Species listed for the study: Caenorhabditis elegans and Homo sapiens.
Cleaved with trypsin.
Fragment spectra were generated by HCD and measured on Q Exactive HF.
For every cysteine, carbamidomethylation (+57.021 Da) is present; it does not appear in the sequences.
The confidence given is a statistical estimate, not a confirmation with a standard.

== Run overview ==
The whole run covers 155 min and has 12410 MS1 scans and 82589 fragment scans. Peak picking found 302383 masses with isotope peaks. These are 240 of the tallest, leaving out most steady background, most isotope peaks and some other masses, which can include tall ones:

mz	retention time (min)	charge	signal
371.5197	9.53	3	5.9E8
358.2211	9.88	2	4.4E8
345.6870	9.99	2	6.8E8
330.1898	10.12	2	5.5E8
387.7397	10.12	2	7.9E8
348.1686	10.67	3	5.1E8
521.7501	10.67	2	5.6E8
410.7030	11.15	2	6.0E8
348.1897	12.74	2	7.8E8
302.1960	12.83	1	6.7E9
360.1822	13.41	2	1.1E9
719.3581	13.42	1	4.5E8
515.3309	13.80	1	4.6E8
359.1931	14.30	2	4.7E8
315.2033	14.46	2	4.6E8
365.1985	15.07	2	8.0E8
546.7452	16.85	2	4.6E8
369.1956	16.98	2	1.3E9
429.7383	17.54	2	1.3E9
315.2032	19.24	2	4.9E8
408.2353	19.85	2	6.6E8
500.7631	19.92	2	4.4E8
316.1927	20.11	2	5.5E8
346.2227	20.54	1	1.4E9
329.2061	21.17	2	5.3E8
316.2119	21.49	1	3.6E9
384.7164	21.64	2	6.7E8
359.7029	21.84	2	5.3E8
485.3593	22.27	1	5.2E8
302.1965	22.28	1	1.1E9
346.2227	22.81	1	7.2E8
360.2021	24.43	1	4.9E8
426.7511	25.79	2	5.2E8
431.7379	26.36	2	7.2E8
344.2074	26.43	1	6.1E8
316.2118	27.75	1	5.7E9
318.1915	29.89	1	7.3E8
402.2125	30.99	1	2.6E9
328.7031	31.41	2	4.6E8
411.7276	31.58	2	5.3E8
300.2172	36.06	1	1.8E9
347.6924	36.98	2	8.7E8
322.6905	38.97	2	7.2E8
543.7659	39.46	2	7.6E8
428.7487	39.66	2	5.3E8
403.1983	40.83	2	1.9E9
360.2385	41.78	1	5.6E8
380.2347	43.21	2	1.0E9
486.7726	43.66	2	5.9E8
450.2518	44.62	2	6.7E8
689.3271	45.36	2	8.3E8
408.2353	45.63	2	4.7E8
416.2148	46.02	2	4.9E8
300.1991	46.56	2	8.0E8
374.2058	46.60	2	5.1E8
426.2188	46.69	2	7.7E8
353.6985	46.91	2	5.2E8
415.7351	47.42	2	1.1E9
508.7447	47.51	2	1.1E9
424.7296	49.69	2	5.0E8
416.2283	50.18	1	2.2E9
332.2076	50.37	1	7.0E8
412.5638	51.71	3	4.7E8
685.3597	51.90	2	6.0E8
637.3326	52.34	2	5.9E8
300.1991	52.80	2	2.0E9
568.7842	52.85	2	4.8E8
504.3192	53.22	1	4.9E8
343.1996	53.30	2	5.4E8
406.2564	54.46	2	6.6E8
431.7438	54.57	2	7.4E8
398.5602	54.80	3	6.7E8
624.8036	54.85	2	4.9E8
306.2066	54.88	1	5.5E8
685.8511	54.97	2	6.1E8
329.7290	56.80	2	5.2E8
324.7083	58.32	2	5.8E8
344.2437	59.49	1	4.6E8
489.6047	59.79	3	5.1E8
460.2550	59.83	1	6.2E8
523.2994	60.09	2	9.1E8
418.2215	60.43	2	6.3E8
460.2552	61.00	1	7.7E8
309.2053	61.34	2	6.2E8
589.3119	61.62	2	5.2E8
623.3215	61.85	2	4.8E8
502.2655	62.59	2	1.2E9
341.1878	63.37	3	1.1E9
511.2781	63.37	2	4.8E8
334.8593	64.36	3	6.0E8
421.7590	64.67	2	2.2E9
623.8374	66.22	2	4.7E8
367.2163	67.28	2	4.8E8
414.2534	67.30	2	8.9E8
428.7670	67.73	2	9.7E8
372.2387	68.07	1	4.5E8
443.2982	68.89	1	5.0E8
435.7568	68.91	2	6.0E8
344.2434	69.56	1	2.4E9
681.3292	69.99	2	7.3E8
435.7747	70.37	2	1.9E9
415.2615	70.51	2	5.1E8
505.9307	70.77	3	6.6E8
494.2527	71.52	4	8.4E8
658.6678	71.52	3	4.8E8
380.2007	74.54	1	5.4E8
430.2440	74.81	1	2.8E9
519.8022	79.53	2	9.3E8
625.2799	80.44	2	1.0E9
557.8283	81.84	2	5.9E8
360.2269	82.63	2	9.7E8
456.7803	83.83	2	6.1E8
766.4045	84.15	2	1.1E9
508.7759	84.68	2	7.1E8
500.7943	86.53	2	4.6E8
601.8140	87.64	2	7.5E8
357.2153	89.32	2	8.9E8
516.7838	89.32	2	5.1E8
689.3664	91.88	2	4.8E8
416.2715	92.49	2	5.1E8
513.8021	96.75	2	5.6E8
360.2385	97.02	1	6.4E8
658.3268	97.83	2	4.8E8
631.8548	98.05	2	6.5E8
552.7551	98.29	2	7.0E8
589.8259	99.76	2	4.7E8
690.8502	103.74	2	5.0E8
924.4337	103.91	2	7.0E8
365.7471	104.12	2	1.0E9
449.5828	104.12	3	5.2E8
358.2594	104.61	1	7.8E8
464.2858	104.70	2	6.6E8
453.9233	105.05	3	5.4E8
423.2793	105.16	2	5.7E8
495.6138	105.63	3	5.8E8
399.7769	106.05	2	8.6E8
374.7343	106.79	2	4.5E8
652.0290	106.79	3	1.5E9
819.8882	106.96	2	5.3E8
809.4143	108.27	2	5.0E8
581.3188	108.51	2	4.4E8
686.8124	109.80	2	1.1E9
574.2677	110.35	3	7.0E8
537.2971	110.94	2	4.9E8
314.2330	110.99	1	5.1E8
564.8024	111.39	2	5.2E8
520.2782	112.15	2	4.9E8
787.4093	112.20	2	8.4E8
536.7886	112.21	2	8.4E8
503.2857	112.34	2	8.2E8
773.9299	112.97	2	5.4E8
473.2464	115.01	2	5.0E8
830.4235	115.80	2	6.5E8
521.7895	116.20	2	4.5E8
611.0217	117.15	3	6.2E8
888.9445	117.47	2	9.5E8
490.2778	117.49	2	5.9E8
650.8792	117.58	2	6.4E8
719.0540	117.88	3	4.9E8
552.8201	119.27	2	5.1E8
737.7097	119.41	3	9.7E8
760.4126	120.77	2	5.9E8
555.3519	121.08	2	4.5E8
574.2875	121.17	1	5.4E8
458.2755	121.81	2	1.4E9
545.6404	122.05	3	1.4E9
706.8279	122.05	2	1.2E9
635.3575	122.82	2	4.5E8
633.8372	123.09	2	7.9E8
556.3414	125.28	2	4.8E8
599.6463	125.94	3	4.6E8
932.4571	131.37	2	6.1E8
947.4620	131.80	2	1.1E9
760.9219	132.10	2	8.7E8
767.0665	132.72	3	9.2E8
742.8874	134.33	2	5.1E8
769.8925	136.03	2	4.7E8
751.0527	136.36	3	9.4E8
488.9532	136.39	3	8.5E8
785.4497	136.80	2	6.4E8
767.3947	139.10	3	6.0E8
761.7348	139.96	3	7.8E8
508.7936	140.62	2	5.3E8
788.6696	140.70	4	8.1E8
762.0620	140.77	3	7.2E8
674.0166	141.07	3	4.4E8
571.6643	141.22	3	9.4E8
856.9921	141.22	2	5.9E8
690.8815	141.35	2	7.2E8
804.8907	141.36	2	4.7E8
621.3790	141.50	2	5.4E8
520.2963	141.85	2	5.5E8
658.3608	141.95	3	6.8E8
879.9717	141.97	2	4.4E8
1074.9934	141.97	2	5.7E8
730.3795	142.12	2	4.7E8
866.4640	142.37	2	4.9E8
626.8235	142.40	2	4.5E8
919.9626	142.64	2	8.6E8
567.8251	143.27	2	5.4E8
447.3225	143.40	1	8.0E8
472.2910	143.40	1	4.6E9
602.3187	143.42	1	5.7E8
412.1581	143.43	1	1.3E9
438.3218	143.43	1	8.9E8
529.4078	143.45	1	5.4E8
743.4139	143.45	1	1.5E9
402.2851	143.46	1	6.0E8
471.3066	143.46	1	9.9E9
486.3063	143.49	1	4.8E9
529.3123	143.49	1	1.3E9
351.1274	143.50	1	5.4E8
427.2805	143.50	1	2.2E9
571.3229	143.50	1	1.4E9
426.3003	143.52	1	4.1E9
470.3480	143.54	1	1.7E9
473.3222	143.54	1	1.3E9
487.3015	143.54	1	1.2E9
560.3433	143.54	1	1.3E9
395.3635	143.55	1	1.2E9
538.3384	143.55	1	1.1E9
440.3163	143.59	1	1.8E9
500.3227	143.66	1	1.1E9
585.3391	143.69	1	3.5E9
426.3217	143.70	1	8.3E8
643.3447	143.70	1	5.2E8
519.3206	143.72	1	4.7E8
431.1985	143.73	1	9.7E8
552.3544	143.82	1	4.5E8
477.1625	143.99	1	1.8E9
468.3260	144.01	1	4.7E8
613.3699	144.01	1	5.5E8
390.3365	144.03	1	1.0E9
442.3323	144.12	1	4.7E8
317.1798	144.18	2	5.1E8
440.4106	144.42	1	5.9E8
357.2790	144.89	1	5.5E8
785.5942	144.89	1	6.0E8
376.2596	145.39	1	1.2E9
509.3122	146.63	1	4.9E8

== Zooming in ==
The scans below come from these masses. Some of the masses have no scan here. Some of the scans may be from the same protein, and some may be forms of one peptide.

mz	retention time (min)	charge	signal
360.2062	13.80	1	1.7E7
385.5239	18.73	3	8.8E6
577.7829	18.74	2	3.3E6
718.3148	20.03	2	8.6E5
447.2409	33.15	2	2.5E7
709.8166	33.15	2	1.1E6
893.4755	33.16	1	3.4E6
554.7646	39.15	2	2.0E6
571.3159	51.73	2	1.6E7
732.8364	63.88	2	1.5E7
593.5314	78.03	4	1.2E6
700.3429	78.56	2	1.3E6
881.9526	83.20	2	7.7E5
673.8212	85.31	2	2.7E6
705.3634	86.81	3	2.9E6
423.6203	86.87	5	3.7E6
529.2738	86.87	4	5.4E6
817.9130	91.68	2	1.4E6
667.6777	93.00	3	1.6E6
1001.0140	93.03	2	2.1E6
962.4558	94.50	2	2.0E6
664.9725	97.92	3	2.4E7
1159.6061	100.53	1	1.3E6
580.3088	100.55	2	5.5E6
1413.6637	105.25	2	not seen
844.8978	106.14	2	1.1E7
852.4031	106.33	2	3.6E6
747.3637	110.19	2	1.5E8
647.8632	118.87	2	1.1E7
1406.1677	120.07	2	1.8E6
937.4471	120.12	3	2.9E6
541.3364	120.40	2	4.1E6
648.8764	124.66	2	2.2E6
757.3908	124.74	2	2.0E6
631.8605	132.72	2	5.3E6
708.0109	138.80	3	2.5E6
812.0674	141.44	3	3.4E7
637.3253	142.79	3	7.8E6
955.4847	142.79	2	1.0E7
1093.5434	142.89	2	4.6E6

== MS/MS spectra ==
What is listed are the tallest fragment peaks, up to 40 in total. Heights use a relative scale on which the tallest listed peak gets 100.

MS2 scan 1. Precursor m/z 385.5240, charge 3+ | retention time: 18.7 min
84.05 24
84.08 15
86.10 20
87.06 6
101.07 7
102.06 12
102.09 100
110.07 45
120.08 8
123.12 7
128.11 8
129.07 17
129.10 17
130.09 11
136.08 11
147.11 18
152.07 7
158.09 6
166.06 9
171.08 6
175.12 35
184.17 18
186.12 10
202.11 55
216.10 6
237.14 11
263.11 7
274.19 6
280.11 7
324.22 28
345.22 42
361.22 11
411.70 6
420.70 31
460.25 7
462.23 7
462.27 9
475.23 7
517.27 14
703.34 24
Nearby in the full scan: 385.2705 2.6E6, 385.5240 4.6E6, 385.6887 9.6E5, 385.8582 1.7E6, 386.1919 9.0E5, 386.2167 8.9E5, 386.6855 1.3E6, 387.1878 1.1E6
Annotated peaks:
mz,ion
84.05,imm E-H2O
86.10,imm L/I
87.06,imm N
102.06,imm E
110.07,imm H
158.09,y1-NH3
175.12,y1
216.10,b2
345.22,y3
411.70,y8-H2O^2
420.70,y8^2
460.25,y4
517.27,y5
703.34,y7
Peptide candidates:
1) TNVHGEGN[+0.9840]GIR (very strong, 99%)
Source protein: Protein phosphatase ppm-1.A (ppm-1.A, Q19775)

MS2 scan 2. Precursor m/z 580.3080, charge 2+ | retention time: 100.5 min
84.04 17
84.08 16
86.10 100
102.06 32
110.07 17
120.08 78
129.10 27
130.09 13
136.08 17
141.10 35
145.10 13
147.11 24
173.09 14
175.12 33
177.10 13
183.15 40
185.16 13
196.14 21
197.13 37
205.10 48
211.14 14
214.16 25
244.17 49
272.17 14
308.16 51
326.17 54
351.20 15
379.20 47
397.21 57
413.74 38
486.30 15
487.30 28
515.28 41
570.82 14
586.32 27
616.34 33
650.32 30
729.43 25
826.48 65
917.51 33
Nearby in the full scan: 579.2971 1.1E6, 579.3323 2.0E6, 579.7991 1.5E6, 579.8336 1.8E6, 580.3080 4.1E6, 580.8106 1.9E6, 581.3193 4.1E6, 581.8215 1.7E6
Annotated peaks:
mz,ion
84.04,imm E-H2O
86.10,imm L/I
102.06,imm E
120.08,imm F
175.12,y1
177.10,a2
205.10,b2
397.21,internal GEPI
413.74,y7^2
487.30,y4
616.34,y5
729.43,y6
826.48,y7
Peptide candidates:
1) FGEPIEQALR (very strong, 99%)
Source protein: Hypoxia up-regulated protein 1 (CELE_T24H7.2, Q22758)

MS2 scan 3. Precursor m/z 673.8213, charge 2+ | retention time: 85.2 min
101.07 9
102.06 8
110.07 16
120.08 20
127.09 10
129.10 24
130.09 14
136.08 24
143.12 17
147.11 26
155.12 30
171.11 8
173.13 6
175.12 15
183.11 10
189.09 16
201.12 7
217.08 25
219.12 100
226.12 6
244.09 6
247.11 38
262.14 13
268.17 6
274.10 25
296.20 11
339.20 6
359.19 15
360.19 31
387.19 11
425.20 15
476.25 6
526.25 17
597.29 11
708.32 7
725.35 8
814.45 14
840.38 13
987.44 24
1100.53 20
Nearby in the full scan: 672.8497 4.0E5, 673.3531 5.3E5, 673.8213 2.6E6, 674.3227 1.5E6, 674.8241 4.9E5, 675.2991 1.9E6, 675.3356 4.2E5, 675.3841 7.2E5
Annotated peaks:
mz,ion
101.07,imm Q
120.08,imm F
129.10,y1-H2O
130.09,y1-NH3
136.08,imm Y
147.11,y1
183.11,b2-CH4SO
219.12,a2
244.09,internal DQ
247.11,b2
262.14,y2
296.20,b3-CH4SO
360.19,b3
425.20,y3
526.25,y4
597.29,y5
708.32,y6-NH3
725.35,y6
840.38,y7
987.44,y8
1100.53,y9
Peptide candidates:
1) M[+15.9949]VLFDQATYDK (very strong, 99%)
Source protein: Small ribosomal subunit protein eS25 (rps-25, P52821)

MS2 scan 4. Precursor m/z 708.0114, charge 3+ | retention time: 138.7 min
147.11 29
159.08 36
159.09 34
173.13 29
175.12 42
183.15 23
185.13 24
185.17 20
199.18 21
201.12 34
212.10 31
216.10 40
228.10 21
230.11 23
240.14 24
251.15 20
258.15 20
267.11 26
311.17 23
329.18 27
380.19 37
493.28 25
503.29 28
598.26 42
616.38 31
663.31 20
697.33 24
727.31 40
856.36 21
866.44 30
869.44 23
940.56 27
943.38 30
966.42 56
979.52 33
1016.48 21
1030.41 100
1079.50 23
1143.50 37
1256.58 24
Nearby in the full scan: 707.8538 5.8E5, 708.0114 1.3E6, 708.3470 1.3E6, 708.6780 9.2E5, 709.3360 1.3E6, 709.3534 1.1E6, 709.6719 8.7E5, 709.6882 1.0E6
Annotated peaks:
mz,ion
159.08,b2
228.10,b3-H2O
311.17,internal SQL-H2O
329.18,internal SQL
380.19,internal LEH
493.28,internal LLEH
598.26,y4
663.31,y5-CH4SO
697.33,y11^2
727.31,y5
856.36,y6
866.44,b8
943.38,y7
966.42,y8-CH4SO
979.52,b9
1030.41,y8
1079.50,y9-CH4SO
1143.50,y9
1256.58,y10
Peptide candidates:
1) ASSQLLEHLISSEEFREM[+15.9949] (very strong, 99%)
Source protein: Protein phosphatase ppm-1.A (ppm-1.A, Q19775)

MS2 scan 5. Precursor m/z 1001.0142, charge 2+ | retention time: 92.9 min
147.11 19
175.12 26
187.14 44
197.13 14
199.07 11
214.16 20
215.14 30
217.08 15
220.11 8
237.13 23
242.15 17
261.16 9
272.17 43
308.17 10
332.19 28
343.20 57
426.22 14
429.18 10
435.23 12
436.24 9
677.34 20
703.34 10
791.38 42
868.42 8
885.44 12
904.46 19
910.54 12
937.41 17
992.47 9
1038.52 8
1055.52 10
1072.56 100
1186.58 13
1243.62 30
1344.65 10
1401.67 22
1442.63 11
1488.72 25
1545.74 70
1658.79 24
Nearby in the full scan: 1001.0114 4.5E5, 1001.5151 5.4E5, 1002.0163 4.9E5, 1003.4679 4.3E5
Annotated peaks:
mz,ion
175.12,y1
187.14,a2
197.13,b2-H2O
214.16,internal LQ-CO
215.14,b2
242.15,internal LQ
272.17,y2
343.20,b3
435.23,y3
677.34,y5
791.38,y6
885.44,y17-NH3^2
904.46,y7
1055.52,y9-NH3
1072.56,y9
1186.58,y10
1243.62,y11
1344.65,y12
1401.67,y13
1488.72,y14
1545.74,y15
Peptide candidates:
1) TLQIGSGTGNPAINNQYPR (very strong, 99%)
Source protein: CUB-like domain-containing protein (CELE_F35E12.10, O02362)

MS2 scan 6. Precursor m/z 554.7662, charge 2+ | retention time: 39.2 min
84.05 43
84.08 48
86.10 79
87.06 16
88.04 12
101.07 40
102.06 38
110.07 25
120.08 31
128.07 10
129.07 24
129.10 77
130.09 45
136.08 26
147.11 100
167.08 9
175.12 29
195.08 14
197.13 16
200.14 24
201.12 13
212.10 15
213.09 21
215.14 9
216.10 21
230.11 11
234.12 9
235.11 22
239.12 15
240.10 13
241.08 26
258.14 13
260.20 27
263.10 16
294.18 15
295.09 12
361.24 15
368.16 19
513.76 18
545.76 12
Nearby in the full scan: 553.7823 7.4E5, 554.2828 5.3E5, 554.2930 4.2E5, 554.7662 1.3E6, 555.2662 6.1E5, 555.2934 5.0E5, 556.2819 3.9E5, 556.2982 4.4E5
Annotated peaks:
mz,ion
84.05,imm E-H2O
84.08,imm K-NH3
86.10,imm L/I
88.04,imm D
101.07,a1
102.06,imm E
129.10,y1-H2O
130.09,y1-NH3
147.11,y1
230.11,a2
240.10,b2-H2O
241.08,b2-NH3
260.20,y2
361.24,y3
545.76,precursor-H2O^2
Peptide candidates:
1) QEEDM[+15.9949]VTLK (strong, 90%)
Source protein: Protein phosphatase ppm-1.A (ppm-1.A, Q19775)

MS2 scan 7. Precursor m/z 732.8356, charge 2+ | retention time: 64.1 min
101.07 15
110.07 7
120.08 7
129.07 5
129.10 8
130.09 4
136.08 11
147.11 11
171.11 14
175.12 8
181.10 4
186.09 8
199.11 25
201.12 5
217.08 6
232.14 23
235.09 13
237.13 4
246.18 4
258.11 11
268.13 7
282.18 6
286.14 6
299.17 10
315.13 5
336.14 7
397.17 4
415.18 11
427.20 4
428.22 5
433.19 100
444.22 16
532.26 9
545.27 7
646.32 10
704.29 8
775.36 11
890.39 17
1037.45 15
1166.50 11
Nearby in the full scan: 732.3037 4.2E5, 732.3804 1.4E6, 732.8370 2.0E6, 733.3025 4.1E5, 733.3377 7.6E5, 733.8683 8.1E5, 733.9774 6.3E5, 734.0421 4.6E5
Annotated peaks:
mz,ion
101.07,imm Q
120.08,imm F
171.11,b2
175.12,y1
232.14,y2
299.17,b3
315.13,internal GQE
415.18,internal TTPD
427.20,y4-NH3
428.22,b4
444.22,y4
545.27,y5
646.32,y6
775.36,y7
890.39,y8
1037.45,y9
1166.50,y10
Peptide candidates:
1) LGQEFDETTPDGR (very strong, 99%)
Source protein: Fatty acid-binding protein homolog 6 (lbp-6, O01812)

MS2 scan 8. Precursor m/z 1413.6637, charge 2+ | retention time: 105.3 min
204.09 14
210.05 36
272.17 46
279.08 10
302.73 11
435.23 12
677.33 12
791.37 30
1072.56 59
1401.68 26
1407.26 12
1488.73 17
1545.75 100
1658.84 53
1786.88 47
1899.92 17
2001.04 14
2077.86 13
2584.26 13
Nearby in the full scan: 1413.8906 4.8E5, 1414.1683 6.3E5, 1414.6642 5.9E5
Compared with scan 5, the neutral mass is about 825.30 Da heavier. The peaks in common include scan 5's y2, y3, y5, y6, y9, y13, y14 and y15.
Annotated peaks:
mz,ion
272.17,y2
435.23,y3
677.33,y5
791.37,y6
1072.56,y9
1401.68,y13
1488.73,y14
1545.75,y15
1658.84,y16
1786.88,y17
2001.04,y19
Peptide candidates:
1) FSSNDQM[+15.9949]TLQIGSGTGNPAINNQYPR (strong, 90%)
Source protein: CUB-like domain-containing protein (CELE_F35E12.10, O02362)

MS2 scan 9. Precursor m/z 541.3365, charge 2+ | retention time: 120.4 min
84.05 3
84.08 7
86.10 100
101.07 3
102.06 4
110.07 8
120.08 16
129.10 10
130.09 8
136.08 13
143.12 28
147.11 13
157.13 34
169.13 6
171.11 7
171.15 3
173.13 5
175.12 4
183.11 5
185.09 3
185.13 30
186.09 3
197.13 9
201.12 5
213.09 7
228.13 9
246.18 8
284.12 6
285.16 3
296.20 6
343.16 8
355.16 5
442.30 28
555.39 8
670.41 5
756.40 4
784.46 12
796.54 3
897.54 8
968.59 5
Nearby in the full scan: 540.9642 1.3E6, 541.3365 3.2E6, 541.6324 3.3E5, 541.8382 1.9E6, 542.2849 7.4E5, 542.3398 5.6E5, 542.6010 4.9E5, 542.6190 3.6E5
Annotated peaks:
mz,ion
84.08,imm K-NH3
86.10,imm L/I
129.10,y1-H2O
130.09,y1-NH3
147.11,y1
157.13,a2
169.13,internal PV-CO
185.13,b2
197.13,internal PV
228.13,internal LN
246.18,y2
296.20,internal PVV
343.16,internal LND
442.30,y4
555.39,y5
670.41,y6
784.46,y7
897.54,y8
968.59,y9
Peptide candidates:
1) IALNDLPVVK (very strong, 99%)
Source protein: Sister chromatid cohesion protein DCC1 (dscc-1, O44992)

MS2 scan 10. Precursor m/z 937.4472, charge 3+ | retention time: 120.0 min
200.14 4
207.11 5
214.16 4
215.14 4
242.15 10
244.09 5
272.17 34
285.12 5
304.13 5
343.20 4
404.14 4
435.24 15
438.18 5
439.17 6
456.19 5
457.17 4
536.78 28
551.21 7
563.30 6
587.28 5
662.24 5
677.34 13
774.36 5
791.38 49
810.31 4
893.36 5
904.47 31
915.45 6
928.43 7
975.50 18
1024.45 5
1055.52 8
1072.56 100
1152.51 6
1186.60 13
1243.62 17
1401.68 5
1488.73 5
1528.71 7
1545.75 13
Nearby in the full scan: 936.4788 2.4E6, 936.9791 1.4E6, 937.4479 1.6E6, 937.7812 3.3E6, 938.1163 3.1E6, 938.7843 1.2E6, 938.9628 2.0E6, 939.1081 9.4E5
Compared with scan 8, this peptide measures about 15.99 Da lighter. Shared peaks include that scan's y2, y3, y5, y6, y9, y13, y14 and y15.
Annotated peaks:
mz,ion
207.11,a2
214.16,internal LQ-CO
215.14,internal TL
242.15,internal LQ
244.09,internal DQ
272.17,y2
304.13,b3-H2O
343.20,internal TLQ
404.14,internal SSND
435.24,y3
536.78,y9^2
551.21,b5
563.30,y4
662.24,b6-NH3
677.34,y5
774.36,y6-NH3
791.38,y6
810.31,b7
893.36,b8-H2O
904.47,y7
975.50,y8
1024.45,b9
1055.52,y9-NH3
1072.56,y9
1152.51,b10
1186.60,y10
1243.62,y11
1401.68,y13
1488.73,y14
1528.71,y15-NH3
1545.75,y15
Peptide candidates:
1) FSSNDQMTLQIGSGTGNPAINNQYPR (very strong, 99%)
Source protein: CUB-like domain-containing protein (CELE_F35E12.10, O02362)

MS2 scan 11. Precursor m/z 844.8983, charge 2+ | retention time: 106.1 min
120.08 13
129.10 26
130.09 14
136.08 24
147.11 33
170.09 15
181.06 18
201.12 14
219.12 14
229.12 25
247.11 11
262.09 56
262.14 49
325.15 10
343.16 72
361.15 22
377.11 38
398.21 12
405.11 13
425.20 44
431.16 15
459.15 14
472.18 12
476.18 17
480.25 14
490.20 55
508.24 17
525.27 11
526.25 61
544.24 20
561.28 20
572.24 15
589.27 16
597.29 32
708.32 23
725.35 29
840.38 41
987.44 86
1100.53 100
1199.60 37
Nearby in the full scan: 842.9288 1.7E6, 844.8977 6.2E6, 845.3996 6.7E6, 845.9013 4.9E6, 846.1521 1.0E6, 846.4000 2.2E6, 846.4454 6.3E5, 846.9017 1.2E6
Relative to scan 3, the neutral mass is about 342.15 Da heavier. Recurring here: scan 3's y2, y3, y4, y5, y6, y7, y8 and y9. Moved by the same mass: that scan's b2 to 589.27 (b5 here).
Annotated peaks:
mz,ion
120.08,imm F
129.10,y1-H2O
130.09,y1-NH3
136.08,imm Y
147.11,y1
201.12,a2
219.12,internal M[+15.9949]V-CO
229.12,b2
247.11,internal M[+15.9949]V
262.09,internal NM[+15.9949]
262.14,y2
325.15,b3-H2O
343.16,b3
361.15,internal NM[+15.9949]V
377.11,internal N[+0.9840]NM[+15.9949]
425.20,y3
472.18,b4-H2O
476.18,internal N[+0.9840]NM[+15.9949]V
490.20,b4
508.24,y4-H2O
525.27,b5-CH4SO
526.25,y4
572.24,b5-NH3
589.27,b5
597.29,y5
708.32,y6-NH3
725.35,y6
840.38,y7
987.44,y8
1100.53,y9
1199.60,y10
Peptide candidates:
1) LN[+0.9840]NM[+15.9949]VLFDQATYDK (strong, 95%)
Source protein: Small ribosomal subunit protein eS25 (rps-25, P52821)

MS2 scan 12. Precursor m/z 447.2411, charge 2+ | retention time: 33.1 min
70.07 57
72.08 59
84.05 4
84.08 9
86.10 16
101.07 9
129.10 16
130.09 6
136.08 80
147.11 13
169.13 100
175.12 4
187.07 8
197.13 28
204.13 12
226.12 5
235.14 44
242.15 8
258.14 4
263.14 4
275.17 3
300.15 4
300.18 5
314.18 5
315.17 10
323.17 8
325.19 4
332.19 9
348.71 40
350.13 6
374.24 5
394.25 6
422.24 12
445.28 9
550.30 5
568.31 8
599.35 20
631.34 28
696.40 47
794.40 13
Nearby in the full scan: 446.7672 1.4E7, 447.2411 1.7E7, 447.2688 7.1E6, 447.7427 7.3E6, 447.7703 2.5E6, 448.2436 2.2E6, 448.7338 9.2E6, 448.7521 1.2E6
Annotated peaks:
mz,ion
72.08,imm V
84.05,imm E-H2O
84.08,imm K-NH3
86.10,imm L/I
101.07,imm Q
129.10,y1-H2O
130.09,y1-NH3
136.08,imm Y
147.11,y1
187.07,internal GE
204.13,y2
235.14,a2
242.15,internal LQ
263.14,b2
314.18,y3-H2O
315.17,y3-NH3
332.19,y3
350.13,internal YGE
445.28,y4
631.34,y6
794.40,y7
Peptide candidates:
1) VYGELQGK (very strong, 99%)
Source protein: Deltamethrin resistance protein prag01 domain-containing protein (CELE_F23H11.5, O01917)

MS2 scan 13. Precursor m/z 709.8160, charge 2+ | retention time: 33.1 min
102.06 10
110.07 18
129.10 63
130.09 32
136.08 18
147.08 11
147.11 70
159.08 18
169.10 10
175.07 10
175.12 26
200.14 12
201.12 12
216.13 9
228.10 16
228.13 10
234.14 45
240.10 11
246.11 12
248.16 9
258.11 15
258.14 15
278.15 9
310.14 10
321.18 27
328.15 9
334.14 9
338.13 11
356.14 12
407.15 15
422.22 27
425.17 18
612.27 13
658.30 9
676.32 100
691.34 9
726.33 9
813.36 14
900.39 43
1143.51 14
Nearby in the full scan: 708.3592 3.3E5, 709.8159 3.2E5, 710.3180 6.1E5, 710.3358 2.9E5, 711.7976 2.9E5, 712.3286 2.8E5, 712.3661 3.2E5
Annotated peaks:
mz,ion
129.10,y1-H2O
130.09,y1-NH3
136.08,imm Y
147.08,a2
147.11,y1
175.07,b2
228.10,internal STG-H2O
246.11,internal STG
258.11,b3-H2O
278.15,y2
726.33,y6
813.36,y7
900.39,y8
1143.51,y11
Peptide candidates:
1) SSTGSVSSNGNYMK (very strong, 99%)
Source protein: CUB-like domain-containing protein (CELE_F35E12.10, O02362)

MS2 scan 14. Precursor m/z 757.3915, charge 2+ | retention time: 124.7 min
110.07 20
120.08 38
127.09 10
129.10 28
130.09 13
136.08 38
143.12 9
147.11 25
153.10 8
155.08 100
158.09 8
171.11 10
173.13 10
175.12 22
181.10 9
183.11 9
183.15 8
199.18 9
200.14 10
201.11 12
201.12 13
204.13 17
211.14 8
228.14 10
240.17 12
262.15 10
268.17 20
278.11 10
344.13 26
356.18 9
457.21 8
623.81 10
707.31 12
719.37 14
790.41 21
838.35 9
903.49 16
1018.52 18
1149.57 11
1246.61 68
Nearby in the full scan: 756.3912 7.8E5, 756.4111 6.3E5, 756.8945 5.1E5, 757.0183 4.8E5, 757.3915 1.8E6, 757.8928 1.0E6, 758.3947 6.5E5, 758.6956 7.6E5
Annotated peaks:
mz,ion
127.09,a2
143.12,internal GI-CO
155.08,b2
158.09,y1-NH3
171.11,internal GI
175.12,y1
183.15,internal IP-CO
200.14,internal LN-CO
211.14,internal IP
228.14,internal LN
240.17,a3
262.15,y2
268.17,b3
344.13,internal PMD
457.21,internal IPMD
623.81,y11^2
719.37,y6
790.41,y7
903.49,y8
1018.52,y9
1149.57,y10
1246.61,y11
Peptide candidates:
1) PGIPMDIALNTESR (very strong, 99%)
Source protein: Hypoxia up-regulated protein 1 (CELE_T24H7.2, Q22758)

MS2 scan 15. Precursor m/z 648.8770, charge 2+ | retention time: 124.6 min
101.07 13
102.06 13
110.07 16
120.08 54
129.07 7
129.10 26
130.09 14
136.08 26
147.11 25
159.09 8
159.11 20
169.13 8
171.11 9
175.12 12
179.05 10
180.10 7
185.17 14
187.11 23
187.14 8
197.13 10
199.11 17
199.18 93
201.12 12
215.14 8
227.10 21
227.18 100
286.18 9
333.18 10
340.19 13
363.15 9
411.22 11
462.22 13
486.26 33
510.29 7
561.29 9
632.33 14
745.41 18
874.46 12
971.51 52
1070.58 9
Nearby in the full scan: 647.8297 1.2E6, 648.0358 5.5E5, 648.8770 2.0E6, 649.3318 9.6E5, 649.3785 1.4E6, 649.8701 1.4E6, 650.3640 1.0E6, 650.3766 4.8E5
Annotated peaks:
mz,ion
102.06,imm E
129.10,y1-H2O
130.09,y1-NH3
147.11,y1
169.13,internal VP-CO
171.11,internal AV
197.13,internal VP
199.11,internal PE-CO
199.18,a2
227.10,internal PE
227.18,b2
333.18,y3
340.19,internal PEL
411.22,internal PELA
462.22,y4
486.26,y9^2
510.29,internal PELAV
561.29,y5
632.33,y6
745.41,y7
874.46,y8
971.51,y9
1070.58,y10
Peptide candidates:
1) LIVPELAVEGEK (very strong, 99%)
Source protein: Netrin receptor unc-5 (unc-5, Q26261)

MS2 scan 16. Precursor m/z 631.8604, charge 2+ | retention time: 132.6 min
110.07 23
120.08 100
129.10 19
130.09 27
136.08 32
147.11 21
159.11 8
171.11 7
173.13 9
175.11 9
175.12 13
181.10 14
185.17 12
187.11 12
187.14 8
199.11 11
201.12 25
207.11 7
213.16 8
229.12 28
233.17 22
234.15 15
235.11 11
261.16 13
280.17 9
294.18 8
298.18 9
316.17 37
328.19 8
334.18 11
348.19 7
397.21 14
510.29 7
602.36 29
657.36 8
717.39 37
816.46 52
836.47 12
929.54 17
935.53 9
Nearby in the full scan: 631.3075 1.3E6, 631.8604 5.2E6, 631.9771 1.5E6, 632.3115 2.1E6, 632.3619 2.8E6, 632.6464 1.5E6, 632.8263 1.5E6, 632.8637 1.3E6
Annotated peaks:
mz,ion
120.08,imm F
159.11,a2
171.11,internal GI
175.12,y1
185.17,internal IV-CO
187.11,b2
207.11,internal SF-CO
213.16,internal IV
233.17,internal FI-CO
235.11,internal SF
261.16,internal FI
316.17,b3-H2O
328.19,internal IVD
334.18,b3
348.19,internal SFI
602.36,y6
717.39,y7
816.46,y8
929.54,y9
Peptide candidates:
1) VSFIVDASGIVR (very strong, 99%)
Source protein: Hypoxia up-regulated protein 1 (CELE_T24H7.2, Q22758)

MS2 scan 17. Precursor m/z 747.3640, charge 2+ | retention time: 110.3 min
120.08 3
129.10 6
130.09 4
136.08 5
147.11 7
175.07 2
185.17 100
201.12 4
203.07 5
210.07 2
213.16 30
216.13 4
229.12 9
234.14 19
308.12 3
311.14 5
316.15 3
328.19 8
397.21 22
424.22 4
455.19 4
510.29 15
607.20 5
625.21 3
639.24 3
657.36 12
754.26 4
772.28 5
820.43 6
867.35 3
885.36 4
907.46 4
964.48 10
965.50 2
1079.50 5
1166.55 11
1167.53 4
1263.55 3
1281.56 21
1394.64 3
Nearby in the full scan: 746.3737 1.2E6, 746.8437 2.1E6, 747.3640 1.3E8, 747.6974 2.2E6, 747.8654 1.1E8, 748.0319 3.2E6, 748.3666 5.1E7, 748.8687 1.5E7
Annotated peaks: nothing assigned
Peptide candidates: no reliable match

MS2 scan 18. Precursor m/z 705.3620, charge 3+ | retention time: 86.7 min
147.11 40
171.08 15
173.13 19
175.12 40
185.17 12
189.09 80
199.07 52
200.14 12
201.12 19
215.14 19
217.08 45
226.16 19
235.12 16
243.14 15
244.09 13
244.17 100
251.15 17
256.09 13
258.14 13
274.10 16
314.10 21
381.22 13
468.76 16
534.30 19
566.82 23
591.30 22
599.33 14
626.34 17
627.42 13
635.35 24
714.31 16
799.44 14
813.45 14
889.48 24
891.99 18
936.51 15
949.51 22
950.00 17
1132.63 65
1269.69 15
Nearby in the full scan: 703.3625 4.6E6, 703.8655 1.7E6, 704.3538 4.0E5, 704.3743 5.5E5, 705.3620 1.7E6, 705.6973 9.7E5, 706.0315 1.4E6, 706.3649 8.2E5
Annotated peaks:
mz,ion
147.11,y1
173.13,internal TV-CO
189.09,a2
199.07,b2-H2O
201.12,internal TV
215.14,internal EL-CO
217.08,b2
226.16,y2-H2O
235.12,internal HP
243.14,internal EL
244.17,y2
251.15,internal IH
256.09,internal TDG-H2O
274.10,internal TDG
314.10,b3-H2O
381.22,y3
468.76,y8^2
566.82,y10^2
599.33,y5
626.34,y11-H2O^2
635.35,y11^2
799.44,y7
891.99,y16^2
936.51,y8
949.51,y17^2
1132.63,y10
1269.69,y11
Peptide candidates:
1) DTDGTELIHPVHTVAFHPK (very strong, 99%)
Source protein: Mitotic checkpoint protein bub-3 (bub-3, Q9XWH0)

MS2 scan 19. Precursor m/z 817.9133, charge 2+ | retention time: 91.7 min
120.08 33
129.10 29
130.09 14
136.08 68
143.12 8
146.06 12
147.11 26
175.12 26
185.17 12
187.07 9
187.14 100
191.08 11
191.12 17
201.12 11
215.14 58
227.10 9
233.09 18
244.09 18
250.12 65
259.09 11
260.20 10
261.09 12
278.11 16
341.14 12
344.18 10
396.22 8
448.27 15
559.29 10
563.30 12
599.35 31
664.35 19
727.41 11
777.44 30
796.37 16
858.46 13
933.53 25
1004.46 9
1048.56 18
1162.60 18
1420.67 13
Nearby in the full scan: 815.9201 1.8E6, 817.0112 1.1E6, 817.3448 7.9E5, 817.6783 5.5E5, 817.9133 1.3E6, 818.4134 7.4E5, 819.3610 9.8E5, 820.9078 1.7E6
Annotated peaks:
mz,ion
129.10,y1-H2O
130.09,y1-NH3
147.11,y1
187.14,a2
215.14,b2
244.09,internal EN
259.09,internal EE
260.20,y2
344.18,b3
448.27,y4
563.30,y5
664.35,y6
777.44,y7
933.53,y9
1048.56,y10
1162.60,y11
1420.67,y13
Peptide candidates:
1) TLEENN[+0.9840]GVLTDSTLK (very strong, 98%)
Source protein: Protein phosphatase ppm-1.A (ppm-1.A, Q19775)

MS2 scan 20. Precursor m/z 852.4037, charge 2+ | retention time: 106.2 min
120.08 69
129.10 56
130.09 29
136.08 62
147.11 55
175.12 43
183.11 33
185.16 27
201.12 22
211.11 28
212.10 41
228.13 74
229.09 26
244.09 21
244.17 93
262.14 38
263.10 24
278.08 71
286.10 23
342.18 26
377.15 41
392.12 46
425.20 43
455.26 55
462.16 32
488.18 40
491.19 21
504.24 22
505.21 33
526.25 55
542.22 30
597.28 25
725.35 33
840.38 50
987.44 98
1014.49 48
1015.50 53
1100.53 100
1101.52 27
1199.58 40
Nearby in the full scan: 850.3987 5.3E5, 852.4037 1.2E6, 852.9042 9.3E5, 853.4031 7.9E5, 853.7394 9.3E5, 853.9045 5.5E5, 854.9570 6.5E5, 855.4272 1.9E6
Against scan 11, the neutral mass is about 15.01 Da heavier. The peaks in common include that scan's y3, y4, y5, y6, y7, y8, y9 and y10. Moved by the same mass: scan 11's b4 to 505.21.
Annotated peaks:
mz,ion
120.08,imm F
129.10,y1-H2O
130.09,y1-NH3
136.08,imm Y
147.11,y1
211.11,b2-NH3
228.13,b2
229.09,internal NN
244.09,internal DQ
262.14,y2
263.10,internal M[+31.9898]V
278.08,internal NM[+31.9898]
342.18,b3
377.15,internal NM[+31.9898]V
392.12,internal NNM[+31.9898]
425.20,y3
488.18,b4-NH3
491.19,internal NNM[+31.9898]V
505.21,b4
526.25,y4
597.28,y5
725.35,y6
840.38,y7
987.44,y8
1100.53,y9
1199.58,y10
Peptide candidates:
1) LNNM[+31.9898]VLFDQATYDK (strong, 90%)
Source protein: Small ribosomal subunit protein eS25 (rps-25, P52821)

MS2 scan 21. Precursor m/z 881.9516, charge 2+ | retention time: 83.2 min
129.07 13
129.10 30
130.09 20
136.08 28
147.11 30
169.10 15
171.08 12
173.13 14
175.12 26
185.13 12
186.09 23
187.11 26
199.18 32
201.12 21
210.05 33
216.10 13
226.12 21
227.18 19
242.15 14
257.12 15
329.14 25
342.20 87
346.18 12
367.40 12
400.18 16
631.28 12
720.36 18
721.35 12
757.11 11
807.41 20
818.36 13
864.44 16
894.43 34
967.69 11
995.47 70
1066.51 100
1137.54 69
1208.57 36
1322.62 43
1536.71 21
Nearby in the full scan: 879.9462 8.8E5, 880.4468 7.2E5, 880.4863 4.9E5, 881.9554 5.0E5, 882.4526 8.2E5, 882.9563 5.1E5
Annotated peaks:
mz,ion
169.10,internal SV-H2O
175.12,y1
186.09,internal NA
187.11,internal SV
199.18,a2
227.18,b2
257.12,internal NAA
329.14,internal DVN
342.20,b3
346.18,y4
400.18,internal DVNA
720.36,y8
807.41,y9
894.43,y10
995.47,y11
1066.51,y12
1137.54,y13
1208.57,y14
1322.62,y15
1536.71,y17
Peptide candidates:
1) LLDVNAAATSSSTSVGGGR (very strong, 99%)
Source protein: PH domain-containing protein (CELE_F22G12.5, A0A0K3AR51)

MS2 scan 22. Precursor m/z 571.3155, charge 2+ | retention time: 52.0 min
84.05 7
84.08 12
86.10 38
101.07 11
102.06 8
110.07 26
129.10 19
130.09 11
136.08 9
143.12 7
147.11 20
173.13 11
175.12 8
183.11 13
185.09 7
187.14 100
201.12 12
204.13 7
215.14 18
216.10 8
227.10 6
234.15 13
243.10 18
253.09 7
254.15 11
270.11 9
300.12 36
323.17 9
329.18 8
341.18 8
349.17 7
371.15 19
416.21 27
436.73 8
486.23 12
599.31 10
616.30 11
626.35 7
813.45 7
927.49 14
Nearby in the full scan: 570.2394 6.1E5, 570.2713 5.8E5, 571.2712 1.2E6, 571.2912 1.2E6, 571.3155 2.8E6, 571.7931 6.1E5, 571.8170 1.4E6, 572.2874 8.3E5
Annotated peaks:
mz,ion
84.08,imm K-NH3
86.10,imm L/I
110.07,imm H
129.10,y1-H2O
130.09,y1-NH3
147.11,y1
187.14,a2
215.14,b2
216.10,internal NT
234.15,y2
253.09,internal HD
329.18,b3
349.17,y3
486.23,y4
599.31,y5
813.45,y7
927.49,y8
Peptide candidates:
1) TLNTILHDSK (very strong, 99%)
Source protein: GM2 Activator Protein family member (gmap-1, G5ECE7)

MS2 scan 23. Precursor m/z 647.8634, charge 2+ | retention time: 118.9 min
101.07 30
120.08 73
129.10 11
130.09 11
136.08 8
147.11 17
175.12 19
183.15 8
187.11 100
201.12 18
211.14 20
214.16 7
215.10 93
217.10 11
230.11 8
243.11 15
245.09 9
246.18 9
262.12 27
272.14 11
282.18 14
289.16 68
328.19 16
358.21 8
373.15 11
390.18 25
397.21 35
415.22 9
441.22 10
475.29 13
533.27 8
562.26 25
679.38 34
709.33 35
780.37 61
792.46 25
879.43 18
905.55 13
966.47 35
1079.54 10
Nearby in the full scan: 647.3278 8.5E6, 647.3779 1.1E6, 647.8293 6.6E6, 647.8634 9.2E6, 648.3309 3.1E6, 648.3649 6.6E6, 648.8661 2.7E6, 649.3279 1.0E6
Annotated peaks:
mz,ion
101.07,imm Q
120.08,imm F
129.10,y1-H2O
130.09,y1-NH3
147.11,y1
245.09,b2-NH3
246.18,y2
262.12,b2
373.15,b3-NH3
390.18,b3
475.29,y4
679.38,y6
792.46,y7
905.55,y8
Peptide candidates:
1) FNQLIGFTQVK (very strong, 99%)
Source protein: CUB-like domain-containing protein (CELE_F35E12.10, O02362)
Another precursor seems to contribute: DVLSVAFSADNR/2 at m/z 647.33, with y1 175.12, b2 215.10, y2 289.16, b3 328.19, b4 415.22, y5 562.26, y6 709.33, y7 780.37, y8 879.43, y9 966.47, y10 1079.54

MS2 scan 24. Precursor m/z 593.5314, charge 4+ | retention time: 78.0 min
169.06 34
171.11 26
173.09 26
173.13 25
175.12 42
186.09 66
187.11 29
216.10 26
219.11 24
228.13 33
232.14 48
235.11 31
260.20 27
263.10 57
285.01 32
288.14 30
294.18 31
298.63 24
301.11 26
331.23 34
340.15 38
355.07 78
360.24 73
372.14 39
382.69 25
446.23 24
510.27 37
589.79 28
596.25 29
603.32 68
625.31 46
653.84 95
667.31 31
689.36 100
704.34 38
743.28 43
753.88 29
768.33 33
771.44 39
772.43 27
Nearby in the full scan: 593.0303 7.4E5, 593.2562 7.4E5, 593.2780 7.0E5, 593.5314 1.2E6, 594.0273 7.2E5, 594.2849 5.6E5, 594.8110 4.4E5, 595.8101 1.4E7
Annotated peaks:
mz,ion
235.11,a2
263.10,b2
360.24,y3
510.27,y8^2
603.32,y9^2
653.84,y10^2
689.36,y11^2
753.88,y12^2
Peptide candidates:
1) FDVNTGNDEATWQRPYDGRK with an M+2 precursor (strong, 90%)
Source protein: CUB-like domain-containing protein (CELE_F35E12.10, O02362)

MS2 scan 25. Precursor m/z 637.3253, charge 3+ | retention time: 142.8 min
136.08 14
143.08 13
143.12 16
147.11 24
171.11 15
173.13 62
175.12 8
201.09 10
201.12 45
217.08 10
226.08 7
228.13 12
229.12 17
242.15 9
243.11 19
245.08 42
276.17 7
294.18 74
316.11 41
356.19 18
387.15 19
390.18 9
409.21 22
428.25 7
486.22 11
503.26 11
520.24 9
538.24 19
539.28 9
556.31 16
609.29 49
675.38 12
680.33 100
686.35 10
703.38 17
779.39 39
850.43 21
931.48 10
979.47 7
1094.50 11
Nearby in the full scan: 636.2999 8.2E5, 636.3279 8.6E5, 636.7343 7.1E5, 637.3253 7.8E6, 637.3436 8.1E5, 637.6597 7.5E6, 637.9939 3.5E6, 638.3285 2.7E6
Annotated peaks:
mz,ion
143.08,internal AA
143.12,internal AV-CO
147.11,y1
171.11,internal AV
173.13,a2
201.09,internal EA
201.12,b2
217.08,internal DE-CO
228.13,internal IN
229.12,internal LD
242.15,internal AVA
243.11,internal NQ
245.08,internal DE
276.17,y2-H2O
294.18,y2
316.11,internal DEA
356.19,internal INQ
387.15,internal AAED
390.18,internal NQF
409.21,y3
428.25,b4
503.26,internal INQF
520.24,y4-H2O
539.28,b5-NH3
556.31,b5
609.29,y5
680.33,y6
686.35,b6-NH3
703.38,b6
779.39,y7
850.43,y8
931.48,b8
979.47,y9
1094.50,y10
Peptide candidates:
1) TVINQFLDEAVAAEDFK (very strong, 99%)
Source protein: Protein phosphatase ppm-1.A (ppm-1.A, Q19775)

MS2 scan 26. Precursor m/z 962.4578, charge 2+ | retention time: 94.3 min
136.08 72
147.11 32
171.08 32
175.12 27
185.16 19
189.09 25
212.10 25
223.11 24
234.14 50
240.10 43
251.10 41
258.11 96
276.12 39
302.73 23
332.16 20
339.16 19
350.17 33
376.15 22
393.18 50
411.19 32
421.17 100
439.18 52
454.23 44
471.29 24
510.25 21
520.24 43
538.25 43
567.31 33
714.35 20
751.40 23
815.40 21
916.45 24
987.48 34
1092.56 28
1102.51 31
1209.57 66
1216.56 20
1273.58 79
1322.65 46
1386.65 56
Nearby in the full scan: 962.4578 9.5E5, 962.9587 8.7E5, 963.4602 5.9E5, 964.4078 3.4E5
Annotated peaks:
mz,ion
136.08,imm Y
147.11,y1
171.08,b2-H2O
189.09,b2
223.11,internal SY-CO
234.14,y2
251.10,internal SY
258.11,b3-H2O
276.12,b3
332.16,internal SYV-H2O
350.17,internal SYV
411.19,a4
421.17,b4-H2O
439.18,b4
454.23,y4
520.24,b5-H2O
538.25,b5
567.31,y5
714.35,y6
751.40,y7-CH4SO
815.40,y7
916.45,y8
987.48,y9
1102.51,y10
1209.57,y12-CH4SO
1273.58,y12
1386.65,y13
Peptide candidates:
1) STSYVIGNDATTM[+15.9949]IGYSK (very strong, 99%)
Source protein: CUB-like domain-containing protein (CELE_F35E12.10, O02362)

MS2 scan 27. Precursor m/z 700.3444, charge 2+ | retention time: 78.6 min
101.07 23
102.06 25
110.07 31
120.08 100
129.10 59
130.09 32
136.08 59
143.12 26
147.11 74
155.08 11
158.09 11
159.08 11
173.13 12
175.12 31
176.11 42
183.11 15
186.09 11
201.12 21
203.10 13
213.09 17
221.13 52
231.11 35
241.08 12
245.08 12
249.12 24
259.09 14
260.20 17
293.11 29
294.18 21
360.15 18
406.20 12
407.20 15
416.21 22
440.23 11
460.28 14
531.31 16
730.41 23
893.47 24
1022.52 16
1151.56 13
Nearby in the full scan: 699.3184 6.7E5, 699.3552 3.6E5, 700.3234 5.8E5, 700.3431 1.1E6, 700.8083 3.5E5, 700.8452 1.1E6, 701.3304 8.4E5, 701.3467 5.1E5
Annotated peaks:
mz,ion
101.07,imm Q
102.06,imm E
120.08,imm F
129.10,y1-H2O
130.09,y1-NH3
136.08,imm Y
147.11,y1
221.13,a2
231.11,b2-H2O
241.08,internal EE-H2O
249.12,b2
259.09,internal EE
260.20,y2
293.11,internal EY
360.15,b3-H2O
460.28,y4
531.31,y5
730.41,y7
893.47,y8
1022.52,y9
1151.56,y10
Peptide candidates:
1) FTEEYAQAAEIK (very strong, 99%)
Source protein: Hypoxia up-regulated protein 1 (CELE_T24H7.2, Q22758)

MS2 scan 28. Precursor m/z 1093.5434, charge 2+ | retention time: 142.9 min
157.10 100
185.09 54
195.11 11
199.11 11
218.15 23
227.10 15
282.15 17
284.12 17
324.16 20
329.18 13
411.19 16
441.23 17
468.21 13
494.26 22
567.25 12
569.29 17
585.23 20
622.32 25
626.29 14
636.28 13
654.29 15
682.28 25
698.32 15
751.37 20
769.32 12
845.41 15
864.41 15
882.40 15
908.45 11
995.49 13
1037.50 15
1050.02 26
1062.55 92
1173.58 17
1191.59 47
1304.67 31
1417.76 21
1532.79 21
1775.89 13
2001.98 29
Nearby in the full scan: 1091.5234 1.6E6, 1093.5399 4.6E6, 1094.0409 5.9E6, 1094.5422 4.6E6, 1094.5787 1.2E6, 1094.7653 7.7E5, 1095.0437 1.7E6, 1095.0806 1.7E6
Annotated peaks:
mz,ion
157.10,a2
185.09,b2
195.11,internal PP
199.11,internal PT
218.15,y2
227.10,internal PE
282.15,b3
284.12,internal PEG
324.16,internal PPE
329.18,y3-H2O
411.19,b4
441.23,internal IEPT
468.21,b5
494.26,y4
567.25,internal PPEGW
569.29,internal PTLEQ
585.23,internal PEGWD
622.32,y5
626.29,a6
636.28,b6-H2O
654.29,b6
682.28,internal PPEGWD
751.37,y6
769.32,b7
882.40,b8
995.49,b9
1050.02,y18^2
1062.55,y9
1173.58,y10-H2O
1191.59,y10
1304.67,y11
1417.76,y12
1532.79,y13
1775.89,y15
2001.98,y17
Peptide candidates:
1) SPPEGWDLIEPTLEQFEAK (very strong, 99%)
Source protein: Protein BUD31 homolog (bud-31, P34313)

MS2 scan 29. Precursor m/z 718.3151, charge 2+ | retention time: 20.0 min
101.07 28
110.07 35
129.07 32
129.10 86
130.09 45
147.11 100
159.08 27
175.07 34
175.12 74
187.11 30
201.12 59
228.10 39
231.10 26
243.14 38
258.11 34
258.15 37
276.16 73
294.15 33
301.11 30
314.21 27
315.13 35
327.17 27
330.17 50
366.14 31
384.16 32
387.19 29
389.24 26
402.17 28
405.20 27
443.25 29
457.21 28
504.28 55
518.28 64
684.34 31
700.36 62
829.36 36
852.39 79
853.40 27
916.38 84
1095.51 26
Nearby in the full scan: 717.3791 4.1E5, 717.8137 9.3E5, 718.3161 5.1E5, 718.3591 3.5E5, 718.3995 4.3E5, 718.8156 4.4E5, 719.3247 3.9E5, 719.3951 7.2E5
Annotated peaks:
mz,ion
129.10,y1-H2O
130.09,y1-NH3
147.11,y1
175.07,b2
258.11,b3-H2O
294.15,y2
315.13,b4-H2O
402.17,b5-H2O
457.21,y3
829.36,y7
852.39,y8-CH4SO
916.38,y8
1095.51,y11-CH4SO
Peptide candidates:
1) SSTGSVSSNGNYM[+15.9949]K with an M+1 precursor (strong, 90%)
Source protein: CUB-like domain-containing protein (CELE_F35E12.10, O02362)

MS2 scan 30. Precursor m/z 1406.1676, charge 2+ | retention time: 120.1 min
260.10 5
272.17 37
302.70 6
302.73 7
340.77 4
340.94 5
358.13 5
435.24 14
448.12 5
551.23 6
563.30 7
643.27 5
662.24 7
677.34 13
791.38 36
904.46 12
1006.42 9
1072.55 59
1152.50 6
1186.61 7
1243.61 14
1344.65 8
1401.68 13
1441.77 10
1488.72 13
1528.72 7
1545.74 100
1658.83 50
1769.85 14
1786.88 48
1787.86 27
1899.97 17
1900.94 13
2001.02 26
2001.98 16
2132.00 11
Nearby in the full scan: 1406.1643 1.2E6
Annotated peaks:
mz,ion
260.10,internal QM
272.17,y2
435.24,y3
563.30,y4
662.24,b6-NH3
677.34,y5
791.38,y6
904.46,y7
1006.42,b9-H2O
1072.55,y9
1152.50,b10
1186.61,y10
1243.61,y11
1344.65,y12
1401.68,y13
1488.72,y14
1528.72,y15-NH3
1545.74,y15
1658.83,y16
1769.85,y17-NH3
1786.88,y17
1899.97,y18
2001.02,y19
Peptide candidates:
1) FSSNDQMTLQIGSGTGNPAINNQYPR with an M+1 precursor (very strong, 99%)
Source protein: CUB-like domain-containing protein (CELE_F35E12.10, O02362)

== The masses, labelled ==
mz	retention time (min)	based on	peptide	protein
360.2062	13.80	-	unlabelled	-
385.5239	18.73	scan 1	TNVHGEGN[+0.9840]GIR	ppm-1.A
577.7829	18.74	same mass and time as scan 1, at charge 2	TNVHGEGN[+0.9840]GIR	ppm-1.A
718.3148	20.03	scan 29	SSTGSVSSNGNYM[+15.9949]K with an M+1 precursor	CUB-like domain-containing protein (O02362)
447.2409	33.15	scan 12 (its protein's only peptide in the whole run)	VYGELQGK	Deltamethrin resistance protein prag01 domain-containing protein (O01917) (rests on one peptide)
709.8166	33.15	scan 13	SSTGSVSSNGNYMK	CUB-like domain-containing protein (O02362)
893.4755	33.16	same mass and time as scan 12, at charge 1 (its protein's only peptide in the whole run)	VYGELQGK	Deltamethrin resistance protein prag01 domain-containing protein (O01917) (rests on one peptide)
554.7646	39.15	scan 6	QEEDM[+15.9949]VTLK	ppm-1.A
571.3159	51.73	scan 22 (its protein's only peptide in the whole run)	TLNTILHDSK	gmap-1 (rests on one peptide)
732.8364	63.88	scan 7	LGQEFDETTPDGR	lbp-6
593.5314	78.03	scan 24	FDVNTGNDEATWQRPYDGRK with an M+2 precursor	CUB-like domain-containing protein (O02362)
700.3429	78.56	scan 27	FTEEYAQAAEIK	Hypoxia up-regulated protein 1 (Q22758)
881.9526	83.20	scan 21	LLDVNAAATSSSTSVGGGR	PH domain-containing protein (A0A0K3AR51)
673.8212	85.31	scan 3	M[+15.9949]VLFDQATYDK	rps-25
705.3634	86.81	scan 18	DTDGTELIHPVHTVAFHPK	bub-3
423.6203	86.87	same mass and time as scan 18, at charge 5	DTDGTELIHPVHTVAFHPK	bub-3
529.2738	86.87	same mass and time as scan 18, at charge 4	DTDGTELIHPVHTVAFHPK	bub-3
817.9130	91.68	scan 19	TLEENN[+0.9840]GVLTDSTLK	ppm-1.A
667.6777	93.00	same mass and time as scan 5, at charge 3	TLQIGSGTGNPAINNQYPR	CUB-like domain-containing protein (O02362)
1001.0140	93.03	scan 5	TLQIGSGTGNPAINNQYPR	CUB-like domain-containing protein (O02362)
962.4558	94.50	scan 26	STSYVIGNDATTM[+15.9949]IGYSK	CUB-like domain-containing protein (O02362)
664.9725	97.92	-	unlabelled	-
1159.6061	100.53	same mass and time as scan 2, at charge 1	FGEPIEQALR	Hypoxia up-regulated protein 1 (Q22758)
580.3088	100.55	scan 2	FGEPIEQALR	Hypoxia up-regulated protein 1 (Q22758)
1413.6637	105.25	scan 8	FSSNDQM[+15.9949]TLQIGSGTGNPAINNQYPR	CUB-like domain-containing protein (O02362)
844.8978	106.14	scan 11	LN[+0.9840]NM[+15.9949]VLFDQATYDK	rps-25
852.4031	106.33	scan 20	LNNM[+31.9898]VLFDQATYDK	rps-25
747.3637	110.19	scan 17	unlabelled	-
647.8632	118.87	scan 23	FNQLIGFTQVK	CUB-like domain-containing protein (O02362)
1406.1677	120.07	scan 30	FSSNDQMTLQIGSGTGNPAINNQYPR with an M+1 precursor	CUB-like domain-containing protein (O02362)
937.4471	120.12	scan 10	FSSNDQMTLQIGSGTGNPAINNQYPR	CUB-like domain-containing protein (O02362)
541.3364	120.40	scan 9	IALNDLPVVK	dscc-1
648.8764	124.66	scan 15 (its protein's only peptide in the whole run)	LIVPELAVEGEK	unc-5 (rests on one peptide)
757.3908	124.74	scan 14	PGIPMDIALNTESR	Hypoxia up-regulated protein 1 (Q22758)
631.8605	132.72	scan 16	VSFIVDASGIVR	Hypoxia up-regulated protein 1 (Q22758)
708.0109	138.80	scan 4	ASSQLLEHLISSEEFREM[+15.9949]	ppm-1.A
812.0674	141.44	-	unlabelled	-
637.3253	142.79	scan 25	TVINQFLDEAVAAEDFK	ppm-1.A
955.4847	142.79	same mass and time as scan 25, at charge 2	TVINQFLDEAVAAEDFK	ppm-1.A
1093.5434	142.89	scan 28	SPPEGWDLIEPTLEQFEAK	bud-31

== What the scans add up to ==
- Scans 1, 4, 6, 19 and 25: 5 peptides of Protein phosphatase ppm-1.A (ppm-1.A, Q19775). These scans cover residues 96-106, 156-173, 176-190 and 404-429 of its 468 residues.
- Scans 2, 14, 16 and 27: 4 peptides of Hypoxia up-regulated protein 1 (CELE_T24H7.2, Q22758). These scans cover residues 43-56, 151-162, 348-357 and 537-548 of its 925 residues.
- Scans 3, 11 and 20: 2 peptides of Small ribosomal subunit protein eS25 (rps-25, P52821). These scans cover residues 40-53 of its 117 residues.
- Scans 5, 8, 10, 13, 23, 24, 26, 29 and 30: 6 peptides of CUB-like domain-containing protein (CELE_F35E12.10, O02362). These scans cover residues 131-141, 232-249, 347-366, 406-431 and 434-447 of its 487 residues.